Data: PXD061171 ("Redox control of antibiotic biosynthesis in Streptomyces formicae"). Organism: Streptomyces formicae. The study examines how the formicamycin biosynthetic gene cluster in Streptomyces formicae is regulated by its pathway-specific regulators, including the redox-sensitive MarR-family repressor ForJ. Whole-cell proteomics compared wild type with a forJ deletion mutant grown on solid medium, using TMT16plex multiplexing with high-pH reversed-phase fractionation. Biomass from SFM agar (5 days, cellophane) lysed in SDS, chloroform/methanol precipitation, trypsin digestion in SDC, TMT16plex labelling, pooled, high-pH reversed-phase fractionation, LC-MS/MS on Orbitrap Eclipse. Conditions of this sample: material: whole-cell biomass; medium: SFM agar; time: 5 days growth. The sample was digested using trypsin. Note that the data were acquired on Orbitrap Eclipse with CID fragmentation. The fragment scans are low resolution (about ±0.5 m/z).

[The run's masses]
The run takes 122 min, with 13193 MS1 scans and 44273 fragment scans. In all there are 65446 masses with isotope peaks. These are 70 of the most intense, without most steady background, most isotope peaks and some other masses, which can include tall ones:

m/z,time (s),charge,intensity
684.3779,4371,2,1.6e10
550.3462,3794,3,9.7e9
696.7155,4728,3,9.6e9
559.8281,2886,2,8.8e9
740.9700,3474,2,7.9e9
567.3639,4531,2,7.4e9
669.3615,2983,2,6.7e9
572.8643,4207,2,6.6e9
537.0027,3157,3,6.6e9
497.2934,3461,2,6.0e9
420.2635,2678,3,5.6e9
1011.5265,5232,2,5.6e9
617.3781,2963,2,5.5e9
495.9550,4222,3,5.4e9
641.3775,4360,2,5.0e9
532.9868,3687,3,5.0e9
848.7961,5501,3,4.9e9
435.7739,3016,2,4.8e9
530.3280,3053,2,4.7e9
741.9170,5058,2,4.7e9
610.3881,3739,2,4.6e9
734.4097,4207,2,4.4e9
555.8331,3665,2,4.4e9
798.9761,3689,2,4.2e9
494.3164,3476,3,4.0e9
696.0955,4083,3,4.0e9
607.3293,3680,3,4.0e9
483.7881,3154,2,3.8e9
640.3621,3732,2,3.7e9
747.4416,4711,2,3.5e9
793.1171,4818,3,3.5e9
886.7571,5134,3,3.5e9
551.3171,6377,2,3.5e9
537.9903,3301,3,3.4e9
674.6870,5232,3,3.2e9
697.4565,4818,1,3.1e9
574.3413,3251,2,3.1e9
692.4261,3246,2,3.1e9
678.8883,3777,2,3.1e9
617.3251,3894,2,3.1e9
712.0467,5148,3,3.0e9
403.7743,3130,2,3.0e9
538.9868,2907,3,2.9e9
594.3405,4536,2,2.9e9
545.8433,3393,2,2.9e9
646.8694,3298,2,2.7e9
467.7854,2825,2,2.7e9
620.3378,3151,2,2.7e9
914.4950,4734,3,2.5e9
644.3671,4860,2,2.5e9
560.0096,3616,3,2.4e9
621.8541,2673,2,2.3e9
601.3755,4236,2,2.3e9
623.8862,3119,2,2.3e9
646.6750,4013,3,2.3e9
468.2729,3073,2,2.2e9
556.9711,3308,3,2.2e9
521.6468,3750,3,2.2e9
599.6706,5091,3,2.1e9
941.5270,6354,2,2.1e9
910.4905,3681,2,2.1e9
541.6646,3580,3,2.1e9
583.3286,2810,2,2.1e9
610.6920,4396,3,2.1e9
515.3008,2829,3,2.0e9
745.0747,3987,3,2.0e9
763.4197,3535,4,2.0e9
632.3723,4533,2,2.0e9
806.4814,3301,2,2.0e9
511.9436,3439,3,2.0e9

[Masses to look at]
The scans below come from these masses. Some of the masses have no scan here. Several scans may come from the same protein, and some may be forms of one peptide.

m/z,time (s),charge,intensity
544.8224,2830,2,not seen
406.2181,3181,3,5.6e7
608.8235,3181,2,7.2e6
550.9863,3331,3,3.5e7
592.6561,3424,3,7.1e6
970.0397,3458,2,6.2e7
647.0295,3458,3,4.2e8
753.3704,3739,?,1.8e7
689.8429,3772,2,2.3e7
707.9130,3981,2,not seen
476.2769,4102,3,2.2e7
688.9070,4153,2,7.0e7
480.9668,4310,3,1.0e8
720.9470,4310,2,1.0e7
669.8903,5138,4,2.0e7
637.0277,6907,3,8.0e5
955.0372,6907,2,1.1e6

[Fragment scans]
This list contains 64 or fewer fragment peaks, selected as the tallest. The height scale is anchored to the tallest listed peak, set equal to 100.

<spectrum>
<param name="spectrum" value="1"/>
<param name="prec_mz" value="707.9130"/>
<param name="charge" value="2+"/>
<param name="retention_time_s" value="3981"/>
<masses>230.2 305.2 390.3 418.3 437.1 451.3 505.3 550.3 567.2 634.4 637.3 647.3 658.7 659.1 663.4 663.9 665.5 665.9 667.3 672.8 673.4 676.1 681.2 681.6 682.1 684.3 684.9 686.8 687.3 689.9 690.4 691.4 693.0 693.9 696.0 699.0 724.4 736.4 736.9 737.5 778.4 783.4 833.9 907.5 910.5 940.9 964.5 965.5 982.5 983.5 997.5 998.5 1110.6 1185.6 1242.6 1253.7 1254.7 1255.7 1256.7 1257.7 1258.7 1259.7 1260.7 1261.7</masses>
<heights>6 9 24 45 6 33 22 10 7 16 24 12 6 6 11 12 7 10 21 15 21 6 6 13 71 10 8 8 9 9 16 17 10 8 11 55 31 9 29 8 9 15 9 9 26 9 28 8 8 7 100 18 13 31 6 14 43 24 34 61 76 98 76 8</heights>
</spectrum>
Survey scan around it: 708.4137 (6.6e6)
Sequences that fit:
1) [TMTpro]-ISWSGEK[TMTpro] (prob. 0.95)
Protein: Nucleotide-binding protein KY5_4764c (KY5_4764c, A0A291QDT6)
Peak annotations: 390.3 is a1, 418.3 is b1, 451.3 is y1, 505.3 is b2, 637.3 is y3, 663.4 is a3, 673.4 is b3-H2O, 691.4 is b3, 699.0 is precursor-H2O(2+), 724.4 is y4, 778.4 is b4, 910.5 is y5, 964.5 is b6, 965.5 is b6 M+1, 997.5 is y6, 998.5 is y6 M+1

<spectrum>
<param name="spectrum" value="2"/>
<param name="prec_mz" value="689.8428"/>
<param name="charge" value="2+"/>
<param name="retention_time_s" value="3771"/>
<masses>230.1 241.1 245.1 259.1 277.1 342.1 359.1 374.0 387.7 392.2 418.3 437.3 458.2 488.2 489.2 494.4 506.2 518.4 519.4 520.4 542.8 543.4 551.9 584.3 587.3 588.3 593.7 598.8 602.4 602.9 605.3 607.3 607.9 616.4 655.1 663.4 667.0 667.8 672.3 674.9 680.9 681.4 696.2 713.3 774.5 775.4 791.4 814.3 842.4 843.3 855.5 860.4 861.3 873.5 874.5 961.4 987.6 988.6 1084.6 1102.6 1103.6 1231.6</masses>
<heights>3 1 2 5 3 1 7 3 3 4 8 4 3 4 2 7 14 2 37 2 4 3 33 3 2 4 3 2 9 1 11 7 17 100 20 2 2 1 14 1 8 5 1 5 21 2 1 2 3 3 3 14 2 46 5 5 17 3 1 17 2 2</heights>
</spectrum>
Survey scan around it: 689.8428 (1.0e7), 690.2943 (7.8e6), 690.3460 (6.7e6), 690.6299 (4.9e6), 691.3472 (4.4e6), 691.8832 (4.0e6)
Sequences that fit: unassigned

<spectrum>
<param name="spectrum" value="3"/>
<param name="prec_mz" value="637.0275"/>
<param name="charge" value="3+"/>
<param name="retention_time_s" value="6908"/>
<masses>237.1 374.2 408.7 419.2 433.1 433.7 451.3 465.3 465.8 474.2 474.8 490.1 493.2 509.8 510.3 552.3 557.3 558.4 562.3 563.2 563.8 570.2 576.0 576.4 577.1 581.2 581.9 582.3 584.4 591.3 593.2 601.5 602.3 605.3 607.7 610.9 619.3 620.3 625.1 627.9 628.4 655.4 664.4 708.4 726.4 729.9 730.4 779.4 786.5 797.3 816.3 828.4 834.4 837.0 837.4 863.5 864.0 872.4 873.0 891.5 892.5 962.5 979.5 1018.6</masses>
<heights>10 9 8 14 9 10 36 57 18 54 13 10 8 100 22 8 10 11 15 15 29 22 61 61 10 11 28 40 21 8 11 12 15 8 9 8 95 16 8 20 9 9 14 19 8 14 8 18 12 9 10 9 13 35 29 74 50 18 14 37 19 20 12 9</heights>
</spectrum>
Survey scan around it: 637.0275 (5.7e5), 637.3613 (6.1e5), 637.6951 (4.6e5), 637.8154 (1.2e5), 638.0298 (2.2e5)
Sequences that fit:
1) [TMTpro]-IAEESIAPVLMLTAF (prob. 0.90)
Protein: Transcriptional regulatory protein PdtaR (KY5_1969c, A0A291Q683)
Peak annotations: 237.1 is y2, 451.3 is y4, 509.8 is b7(2+), 558.4 is b8(2+), 582.3 is y5, 664.4 is b10(2+), 729.9 is b11(2+), 786.5 is b12(2+), 834.4 is b5, 837.0 is b13(2+), 863.5 is b14-H2O(2+), 872.4 is b14(2+), 891.5 is y8, 892.5 is y8 M+1, 962.5 is y9, 1018.6 is b7

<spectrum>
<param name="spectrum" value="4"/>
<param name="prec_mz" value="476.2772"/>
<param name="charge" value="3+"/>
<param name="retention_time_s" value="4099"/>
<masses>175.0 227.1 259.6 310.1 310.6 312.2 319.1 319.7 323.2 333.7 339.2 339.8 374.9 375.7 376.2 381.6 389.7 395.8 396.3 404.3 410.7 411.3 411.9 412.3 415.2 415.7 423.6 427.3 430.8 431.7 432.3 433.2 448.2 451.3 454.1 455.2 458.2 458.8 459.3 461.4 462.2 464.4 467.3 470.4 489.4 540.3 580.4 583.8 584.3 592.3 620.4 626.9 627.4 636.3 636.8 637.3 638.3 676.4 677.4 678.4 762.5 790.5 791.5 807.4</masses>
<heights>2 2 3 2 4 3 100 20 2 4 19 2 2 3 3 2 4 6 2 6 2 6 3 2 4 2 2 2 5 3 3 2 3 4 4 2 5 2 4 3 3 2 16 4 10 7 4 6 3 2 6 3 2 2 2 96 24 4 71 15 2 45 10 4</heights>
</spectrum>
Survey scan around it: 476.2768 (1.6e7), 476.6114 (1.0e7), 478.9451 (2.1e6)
Sequences that fit:
1) [TMTpro]-ALMGLPEVHR (prob. 0.99)
Protein: Molybdopterin molybdenumtransferase (KY5_3382c, A0A291Q9C8)
Peak annotations: 312.2 is y2, 319.1 is y5(2+), 339.2 is b4(2+), 376.2 is b1, 404.3 is y7(2+), 411.3 is y3, 489.4 is b2, 540.3 is y4, 620.4 is b3, 626.9 is b9(2+), 637.3 is y5, 638.3 is y5 M+1, 677.4 is b4, 678.4 is b4 M+1, 790.5 is b5, 791.5 is b5 M+1, 807.4 is y7

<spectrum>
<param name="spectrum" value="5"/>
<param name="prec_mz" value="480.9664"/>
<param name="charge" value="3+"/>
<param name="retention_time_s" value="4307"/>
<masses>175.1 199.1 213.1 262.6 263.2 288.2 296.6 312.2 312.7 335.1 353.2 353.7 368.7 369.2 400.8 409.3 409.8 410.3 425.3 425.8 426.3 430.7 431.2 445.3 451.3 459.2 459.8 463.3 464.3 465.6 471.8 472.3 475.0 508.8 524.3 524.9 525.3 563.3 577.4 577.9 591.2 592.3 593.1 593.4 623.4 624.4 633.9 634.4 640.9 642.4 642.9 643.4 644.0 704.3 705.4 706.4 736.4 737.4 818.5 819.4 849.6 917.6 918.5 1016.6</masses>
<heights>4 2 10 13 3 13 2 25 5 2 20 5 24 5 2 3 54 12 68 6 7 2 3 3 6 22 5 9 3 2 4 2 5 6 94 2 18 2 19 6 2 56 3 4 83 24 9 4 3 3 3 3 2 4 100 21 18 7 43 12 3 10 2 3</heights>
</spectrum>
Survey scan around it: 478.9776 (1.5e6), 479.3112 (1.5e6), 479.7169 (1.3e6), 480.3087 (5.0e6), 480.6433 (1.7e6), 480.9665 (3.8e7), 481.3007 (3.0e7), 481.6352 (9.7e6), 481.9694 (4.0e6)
Sequences that fit:
1) [TMTpro]-SAELLVVHIR (prob. 0.99)
Protein: Universal stress protein family (KY5_0123c, A0A291Q0F1)
Peak annotations: 175.1 is y1, 213.1 is y3(2+), 262.6 is y4(2+), 288.2 is y2, 312.2 is y5(2+), 353.2 is b4(2+), 368.7 is y6(2+), 400.8 is b5-H2O(2+), 409.8 is b5(2+), 425.3 is y3, 445.3 is b2-H2O, 459.2 is b6(2+), 463.3 is b2, 464.3 is b2 M+1, 508.8 is b7(2+), 524.3 is y4, 577.4 is b8(2+), 592.3 is b3, 623.4 is y5, 624.4 is y5 M+1, 633.9 is b9(2+), 705.4 is b4, 706.4 is b4 M+1, 736.4 is y6, 737.4 is y6 M+1, 818.5 is b5, 819.4 is b5 M+1, 849.6 is y7, 917.6 is b6, 918.5 is b6 M+1, 1016.6 is b7

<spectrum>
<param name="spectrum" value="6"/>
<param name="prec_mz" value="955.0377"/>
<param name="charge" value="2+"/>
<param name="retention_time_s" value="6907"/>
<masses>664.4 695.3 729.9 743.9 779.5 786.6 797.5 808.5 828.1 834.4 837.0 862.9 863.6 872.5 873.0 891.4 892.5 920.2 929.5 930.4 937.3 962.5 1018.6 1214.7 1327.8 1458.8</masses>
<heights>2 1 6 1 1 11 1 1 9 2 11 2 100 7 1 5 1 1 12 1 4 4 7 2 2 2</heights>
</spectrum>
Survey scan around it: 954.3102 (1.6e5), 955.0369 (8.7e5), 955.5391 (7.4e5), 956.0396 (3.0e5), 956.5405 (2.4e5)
Same neutral mass as scan 3, at another charge and at about the same time. Recurring here: scan 3's b5, b7, y8 and y9.
Sequences that fit:
1) [TMTpro]-IAEESIAPVLMLTAF (prob. 0.90)
Protein: Transcriptional regulatory protein PdtaR (KY5_1969c, A0A291Q683)
Peak annotations: 834.4 is b5, 891.4 is y8, 892.5 is y8 M+1, 929.5 is b6-H2O, 930.4 is b6-H2O M+1, 962.5 is y9, 1018.6 is b7, 1214.7 is b9, 1327.8 is b10, 1458.8 is b11

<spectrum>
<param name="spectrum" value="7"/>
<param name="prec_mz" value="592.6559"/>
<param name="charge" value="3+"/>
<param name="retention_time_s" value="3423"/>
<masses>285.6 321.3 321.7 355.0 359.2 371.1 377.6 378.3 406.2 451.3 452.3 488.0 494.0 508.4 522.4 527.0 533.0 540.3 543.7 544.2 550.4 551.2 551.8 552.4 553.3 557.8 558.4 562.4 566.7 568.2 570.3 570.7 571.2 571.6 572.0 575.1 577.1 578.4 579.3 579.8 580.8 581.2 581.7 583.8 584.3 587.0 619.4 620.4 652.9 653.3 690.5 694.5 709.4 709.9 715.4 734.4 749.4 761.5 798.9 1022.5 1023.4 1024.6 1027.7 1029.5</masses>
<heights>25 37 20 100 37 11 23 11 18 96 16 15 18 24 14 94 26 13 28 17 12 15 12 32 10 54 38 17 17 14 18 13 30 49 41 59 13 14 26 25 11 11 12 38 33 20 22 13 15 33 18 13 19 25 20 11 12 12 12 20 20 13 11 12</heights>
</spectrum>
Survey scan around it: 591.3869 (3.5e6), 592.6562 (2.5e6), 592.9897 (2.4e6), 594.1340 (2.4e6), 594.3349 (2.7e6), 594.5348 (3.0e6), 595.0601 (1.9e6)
Sequences that fit:
1) [TMTpro]-GAHAIGGM[Oxidation]AAFIPSR (prob. 0.99)
Protein: Malate synthase (KY5_6603c, A0A291QIT9)
Peak annotations: 321.3 is b4(2+), 359.2 is y3, 406.2 is b6(2+), 508.4 is b8(2+), 543.7 is b9(2+), 552.4 is b3-H2O, 553.3 is b3-H2O M+1, 570.3 is b3, 579.3 is b10(2+), 619.4 is y5, 653.3 is b11(2+), 690.5 is y6, 709.4 is b12(2+), 761.5 is y7, 1022.5 is y10

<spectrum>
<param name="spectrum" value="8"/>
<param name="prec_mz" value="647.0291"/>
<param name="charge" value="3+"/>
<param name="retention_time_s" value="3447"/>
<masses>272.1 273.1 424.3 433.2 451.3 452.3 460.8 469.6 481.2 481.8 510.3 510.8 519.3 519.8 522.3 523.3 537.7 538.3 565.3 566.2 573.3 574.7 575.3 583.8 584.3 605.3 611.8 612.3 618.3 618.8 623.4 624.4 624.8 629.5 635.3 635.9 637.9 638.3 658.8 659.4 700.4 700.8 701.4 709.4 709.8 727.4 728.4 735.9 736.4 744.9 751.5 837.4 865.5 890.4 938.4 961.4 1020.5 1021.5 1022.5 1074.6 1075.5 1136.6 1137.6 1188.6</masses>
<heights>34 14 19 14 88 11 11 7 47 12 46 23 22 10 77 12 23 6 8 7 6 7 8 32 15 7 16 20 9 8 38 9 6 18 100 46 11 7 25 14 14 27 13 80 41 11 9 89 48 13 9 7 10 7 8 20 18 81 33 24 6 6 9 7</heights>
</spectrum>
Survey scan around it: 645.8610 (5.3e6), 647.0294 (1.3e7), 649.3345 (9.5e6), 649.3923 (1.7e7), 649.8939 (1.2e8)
Sequences that fit:
1) [TMTpro]-QEVDNALNQTAK[TMTpro] (prob. 0.99)
Protein: Nucleotide-binding protein KY5_4764c (KY5_4764c, A0A291QDT6)
Peak annotations: 451.3 is y1, 452.3 is y1 M+1, 481.2 is b6(2+), 522.3 is y2, 523.3 is y2 M+1, 537.7 is b7(2+), 573.3 is y8-H2O(2+), 623.4 is y3, 624.4 is y3 M+1, 658.8 is b9(2+), 700.4 is b10-H2O(2+), 709.4 is b10(2+), 735.9 is b11-H2O(2+), 744.9 is b11(2+) or y11-H2O(2+), 751.5 is y4, 865.5 is y5, 890.4 is b5, 961.4 is b6, 1074.6 is b7, 1075.5 is b7 M+1, 1188.6 is b8

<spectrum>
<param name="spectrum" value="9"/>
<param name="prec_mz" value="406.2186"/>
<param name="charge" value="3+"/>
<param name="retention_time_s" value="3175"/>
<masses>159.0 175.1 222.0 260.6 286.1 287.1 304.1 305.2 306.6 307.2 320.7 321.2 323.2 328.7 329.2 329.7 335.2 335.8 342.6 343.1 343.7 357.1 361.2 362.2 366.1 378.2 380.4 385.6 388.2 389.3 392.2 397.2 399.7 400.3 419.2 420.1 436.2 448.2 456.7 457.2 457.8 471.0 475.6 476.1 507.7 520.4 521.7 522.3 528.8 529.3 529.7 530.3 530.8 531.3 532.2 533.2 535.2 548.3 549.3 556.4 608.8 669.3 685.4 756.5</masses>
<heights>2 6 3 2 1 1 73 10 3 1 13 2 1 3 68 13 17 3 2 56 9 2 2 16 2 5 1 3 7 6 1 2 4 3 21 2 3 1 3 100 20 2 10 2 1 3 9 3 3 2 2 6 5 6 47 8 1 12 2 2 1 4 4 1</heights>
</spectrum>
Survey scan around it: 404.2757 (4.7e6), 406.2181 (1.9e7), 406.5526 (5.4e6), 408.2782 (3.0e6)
Sequences that fit:
1) [TMTpro]-GWHLDER (prob. 0.99)
Protein: Malate synthase (KY5_6603c, A0A291QIT9)
Peak annotations: 175.1 is y1, 304.1 is y2, 335.2 is y5(2+), 343.1 is b3(2+), 362.2 is b1, 399.7 is b4(2+), 419.2 is y3, 420.1 is y3 M+1, 457.2 is b5(2+), 520.4 is a2, 521.7 is b6(2+), 530.3 is b2-H2O, 532.2 is y4, 533.2 is y4 M+1, 548.3 is b2, 549.3 is b2 M+1, 669.3 is y5, 685.4 is b3

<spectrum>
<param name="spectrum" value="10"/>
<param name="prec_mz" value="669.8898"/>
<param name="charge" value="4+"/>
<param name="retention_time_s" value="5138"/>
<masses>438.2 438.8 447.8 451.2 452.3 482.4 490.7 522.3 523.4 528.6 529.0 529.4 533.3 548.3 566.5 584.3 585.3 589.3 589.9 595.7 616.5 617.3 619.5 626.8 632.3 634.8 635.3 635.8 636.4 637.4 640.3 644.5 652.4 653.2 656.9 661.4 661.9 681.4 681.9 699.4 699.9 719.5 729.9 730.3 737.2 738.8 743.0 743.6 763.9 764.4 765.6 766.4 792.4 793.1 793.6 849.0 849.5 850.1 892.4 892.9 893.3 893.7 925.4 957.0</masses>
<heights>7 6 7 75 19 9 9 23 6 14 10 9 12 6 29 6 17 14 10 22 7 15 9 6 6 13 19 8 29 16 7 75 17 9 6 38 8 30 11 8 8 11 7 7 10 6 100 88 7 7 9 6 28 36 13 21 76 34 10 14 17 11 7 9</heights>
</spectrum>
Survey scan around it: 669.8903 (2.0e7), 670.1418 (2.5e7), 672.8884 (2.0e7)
Sequences that fit:
1) [TMTpro]-K[TMTpro]IFASIEEGISQENAK[TMTpro] (prob. 0.99)
Protein: Nucleotide-binding protein KY5_4764c (KY5_4764c, A0A291QDT6)
Peak annotations: 451.2 is y1, 452.3 is y1 M+1, 522.3 is y2, 523.4 is y2 M+1, 634.8 is b6(2+), 636.4 is y3, 640.3 is y9(2+), 699.4 is b7(2+), 763.9 is b8(2+), 765.6 is y4, 792.4 is b9(2+), 849.5 is b10(2+), 892.4 is b11(2+), 893.3 is y5

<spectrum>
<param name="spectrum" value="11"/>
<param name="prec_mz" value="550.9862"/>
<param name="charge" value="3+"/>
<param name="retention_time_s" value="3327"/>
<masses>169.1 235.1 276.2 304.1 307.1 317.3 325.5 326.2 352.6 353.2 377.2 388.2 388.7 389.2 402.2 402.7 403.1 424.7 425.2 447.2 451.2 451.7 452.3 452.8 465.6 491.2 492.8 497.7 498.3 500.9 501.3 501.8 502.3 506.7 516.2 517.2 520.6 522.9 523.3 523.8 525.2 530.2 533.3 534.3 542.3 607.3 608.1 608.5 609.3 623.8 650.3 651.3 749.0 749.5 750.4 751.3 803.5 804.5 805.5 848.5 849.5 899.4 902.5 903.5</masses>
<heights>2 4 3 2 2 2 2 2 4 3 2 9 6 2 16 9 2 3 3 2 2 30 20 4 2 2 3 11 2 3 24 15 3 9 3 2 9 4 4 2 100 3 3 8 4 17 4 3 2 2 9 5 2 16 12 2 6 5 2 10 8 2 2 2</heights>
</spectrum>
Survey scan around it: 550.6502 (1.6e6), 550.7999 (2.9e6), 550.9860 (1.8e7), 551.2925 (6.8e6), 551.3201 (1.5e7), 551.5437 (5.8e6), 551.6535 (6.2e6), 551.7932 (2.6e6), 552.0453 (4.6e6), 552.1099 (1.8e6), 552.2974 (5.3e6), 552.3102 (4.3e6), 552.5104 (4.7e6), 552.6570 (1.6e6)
Sequences that fit:
1) [TMTpro]-AAC[Carbamidomethyl]PVVVVPHAAR (prob. 0.90)
Protein: Universal stress protein family (KY5_0123c, A0A291Q0F1)
Peak annotations: 276.2 is y5(2+), 402.2 is b5(2+) or y11(3+), 424.7 is y8(2+), 451.7 is b6(2+), 501.3 is b7(2+), 522.9 is y10(2+), 533.3 is y5-H2O, 534.3 is y5-NH3, 607.3 is b3, 650.3 is y6, 749.5 is y7, 803.5 is b5, 848.5 is y8, 902.5 is b6

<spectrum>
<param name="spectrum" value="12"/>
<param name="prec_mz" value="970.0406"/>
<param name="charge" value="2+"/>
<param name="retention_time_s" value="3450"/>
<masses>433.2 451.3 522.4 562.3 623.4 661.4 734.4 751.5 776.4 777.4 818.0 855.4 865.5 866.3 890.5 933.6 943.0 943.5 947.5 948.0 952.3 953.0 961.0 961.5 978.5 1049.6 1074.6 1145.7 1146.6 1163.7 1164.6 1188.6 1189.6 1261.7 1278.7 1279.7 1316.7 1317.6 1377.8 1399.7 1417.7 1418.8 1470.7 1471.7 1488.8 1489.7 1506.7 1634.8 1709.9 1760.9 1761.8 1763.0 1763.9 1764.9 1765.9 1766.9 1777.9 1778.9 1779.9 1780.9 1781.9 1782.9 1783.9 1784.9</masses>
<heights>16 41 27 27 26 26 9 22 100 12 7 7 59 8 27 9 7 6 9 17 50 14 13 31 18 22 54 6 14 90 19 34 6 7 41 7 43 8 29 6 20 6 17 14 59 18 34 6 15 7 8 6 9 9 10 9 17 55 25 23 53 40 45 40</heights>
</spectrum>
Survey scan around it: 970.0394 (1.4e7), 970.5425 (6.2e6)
Same neutral mass as scan 8, in a different charge state and at about the same time. Shared peaks include that scan's b5, b7, b8, y1, y2, y3, y4 and y5.
Sequences that fit:
1) [TMTpro]-QEVDNALNQTAK[TMTpro] (prob. 0.99)
Protein: Nucleotide-binding protein KY5_4764c (KY5_4764c, A0A291QDT6)
Peak annotations: 433.2 is b1, 451.3 is y1, 522.4 is y2, 562.3 is b2, 623.4 is y3, 661.4 is b3, 734.4 is y4-NH3, 751.5 is y4, 776.4 is b4, 777.4 is b4 M+1, 865.5 is y5, 890.5 is b5, 943.5 is b6-H2O, 961.0 is precursor-H2O(2+), 978.5 is y6, 1049.6 is y7, 1074.6 is b7, 1145.7 is y8-H2O, 1146.6 is y8-NH3, 1163.7 is y8, 1164.6 is y8 M+1, 1188.6 is b8, 1189.6 is b8 M+1, 1261.7 is y9-NH3, 1278.7 is y9, 1279.7 is y9 M+1, 1316.7 is b9, 1317.6 is b9 M+1, 1377.8 is y10, 1399.7 is b10-H2O, 1417.7 is b10, 1418.8 is b10 M+1, 1470.7 is b11-H2O, 1488.8 is b11, 1489.7 is b11 M+1, 1506.7 is y11

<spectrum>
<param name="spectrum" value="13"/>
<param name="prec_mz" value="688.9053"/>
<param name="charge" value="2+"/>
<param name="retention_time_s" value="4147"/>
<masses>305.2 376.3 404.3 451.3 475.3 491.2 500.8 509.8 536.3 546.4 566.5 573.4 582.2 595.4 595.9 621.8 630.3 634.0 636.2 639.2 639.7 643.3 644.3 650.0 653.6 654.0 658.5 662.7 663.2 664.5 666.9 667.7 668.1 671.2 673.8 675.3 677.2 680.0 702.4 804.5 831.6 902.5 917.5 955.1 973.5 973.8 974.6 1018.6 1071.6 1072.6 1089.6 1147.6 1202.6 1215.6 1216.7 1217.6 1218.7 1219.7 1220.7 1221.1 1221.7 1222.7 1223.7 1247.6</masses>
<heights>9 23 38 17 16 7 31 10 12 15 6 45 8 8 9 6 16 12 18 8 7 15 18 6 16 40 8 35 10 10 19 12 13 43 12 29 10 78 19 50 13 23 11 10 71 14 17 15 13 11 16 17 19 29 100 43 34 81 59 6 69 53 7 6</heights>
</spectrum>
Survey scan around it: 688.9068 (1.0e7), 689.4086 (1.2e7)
Sequences that fit:
1) [TMTpro]-VAAEELTAIR (prob. 0.99)
Protein: Malate synthase (KY5_6603c, A0A291QIT9)
Peak annotations: 376.3 is a1, 404.3 is b1, 475.3 is b2, 546.4 is b3, 573.4 is y5, 658.5 is b4-NH3, 675.3 is b4, 680.0 is precursor-H2O(2+), 702.4 is y6, 804.5 is b5, 902.5 is y8, 917.5 is b6, 973.5 is y9, 1018.6 is b7, 1071.6 is b8-H2O, 1072.6 is b8-H2O M+1, 1089.6 is b8, 1202.6 is b9

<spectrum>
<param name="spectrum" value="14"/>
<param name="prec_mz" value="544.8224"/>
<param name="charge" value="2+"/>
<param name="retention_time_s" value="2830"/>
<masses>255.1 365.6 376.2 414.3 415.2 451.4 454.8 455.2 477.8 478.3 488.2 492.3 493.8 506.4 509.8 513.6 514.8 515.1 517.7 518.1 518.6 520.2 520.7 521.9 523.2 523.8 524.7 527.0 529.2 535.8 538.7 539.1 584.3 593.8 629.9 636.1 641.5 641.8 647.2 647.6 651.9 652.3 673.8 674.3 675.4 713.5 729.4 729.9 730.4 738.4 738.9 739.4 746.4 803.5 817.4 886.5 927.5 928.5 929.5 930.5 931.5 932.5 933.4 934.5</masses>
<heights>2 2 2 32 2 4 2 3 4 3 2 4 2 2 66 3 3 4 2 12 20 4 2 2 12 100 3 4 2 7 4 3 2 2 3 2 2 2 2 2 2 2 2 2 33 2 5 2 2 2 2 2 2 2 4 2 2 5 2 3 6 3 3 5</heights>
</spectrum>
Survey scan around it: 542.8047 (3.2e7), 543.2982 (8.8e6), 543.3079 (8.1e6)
Sequences that fit:
1) [TMTpro]-AALDAAPR (prob. 0.95)
Protein: N-acetylmuramic acid 6-phosphate etherase (murQ, A0A291QAZ4)
Peak annotations: 255.1 is y2-NH3, 414.3 is y4, 415.2 is y4 M+1, 675.4 is b4, 746.4 is b5, 817.4 is b6

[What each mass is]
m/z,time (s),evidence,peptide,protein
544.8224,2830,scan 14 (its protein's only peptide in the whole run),[TMTpro]-AALDAAPR,murQ (rests on one peptide)
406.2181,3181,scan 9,[TMTpro]-GWHLDER,Malate synthase (A0A291QIT9)
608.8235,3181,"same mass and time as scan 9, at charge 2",[TMTpro]-GWHLDER,Malate synthase (A0A291QIT9)
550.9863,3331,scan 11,[TMTpro]-AAC[Carbamidomethyl]PVVVVPHAAR,Universal stress protein family (A0A291Q0F1)
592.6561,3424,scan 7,[TMTpro]-GAHAIGGM[Oxidation]AAFIPSR,Malate synthase (A0A291QIT9)
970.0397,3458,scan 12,[TMTpro]-QEVDNALNQTAK[TMTpro],Nucleotide-binding protein KY5_4764c (A0A291QDT6)
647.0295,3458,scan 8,[TMTpro]-QEVDNALNQTAK[TMTpro],Nucleotide-binding protein KY5_4764c (A0A291QDT6)
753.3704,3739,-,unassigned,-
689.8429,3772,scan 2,unassigned,-
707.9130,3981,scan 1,[TMTpro]-ISWSGEK[TMTpro],Nucleotide-binding protein KY5_4764c (A0A291QDT6)
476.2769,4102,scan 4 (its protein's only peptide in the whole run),[TMTpro]-ALMGLPEVHR,Molybdopterin molybdenumtransferase (A0A291Q9C8) (rests on one peptide)
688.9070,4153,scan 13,[TMTpro]-VAAEELTAIR,Malate synthase (A0A291QIT9)
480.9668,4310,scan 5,[TMTpro]-SAELLVVHIR,Universal stress protein family (A0A291Q0F1)
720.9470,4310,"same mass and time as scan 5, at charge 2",[TMTpro]-SAELLVVHIR,Universal stress protein family (A0A291Q0F1)
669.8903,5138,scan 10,[TMTpro]-K[TMTpro]IFASIEEGISQENAK[TMTpro],Nucleotide-binding protein KY5_4764c (A0A291QDT6)
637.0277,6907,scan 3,[TMTpro]-IAEESIAPVLMLTAF,Transcriptional regulatory protein PdtaR (A0A291Q683)
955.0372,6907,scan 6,[TMTpro]-IAEESIAPVLMLTAF,Transcriptional regulatory protein PdtaR (A0A291Q683)

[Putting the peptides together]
- Scans 1, 8, 10 and 12: 3 peptides of Nucleotide-binding protein KY5_4764c (KY5_4764c, A0A291QDT6). These scans cover residues 15-26, 41-47 and 92-107 of its 162 residues.
- Scans 5 and 11: 2 peptides of Universal stress protein family (KY5_0123c, A0A291Q0F1). These scans cover residues 31-40 and 130-142 of its 297 residues.
- Scans 7, 9 and 13: 3 peptides of Malate synthase (KY5_6603c, A0A291QIT9). These scans cover residues 172-178, 327-341 and 488-497 of its 539 residues.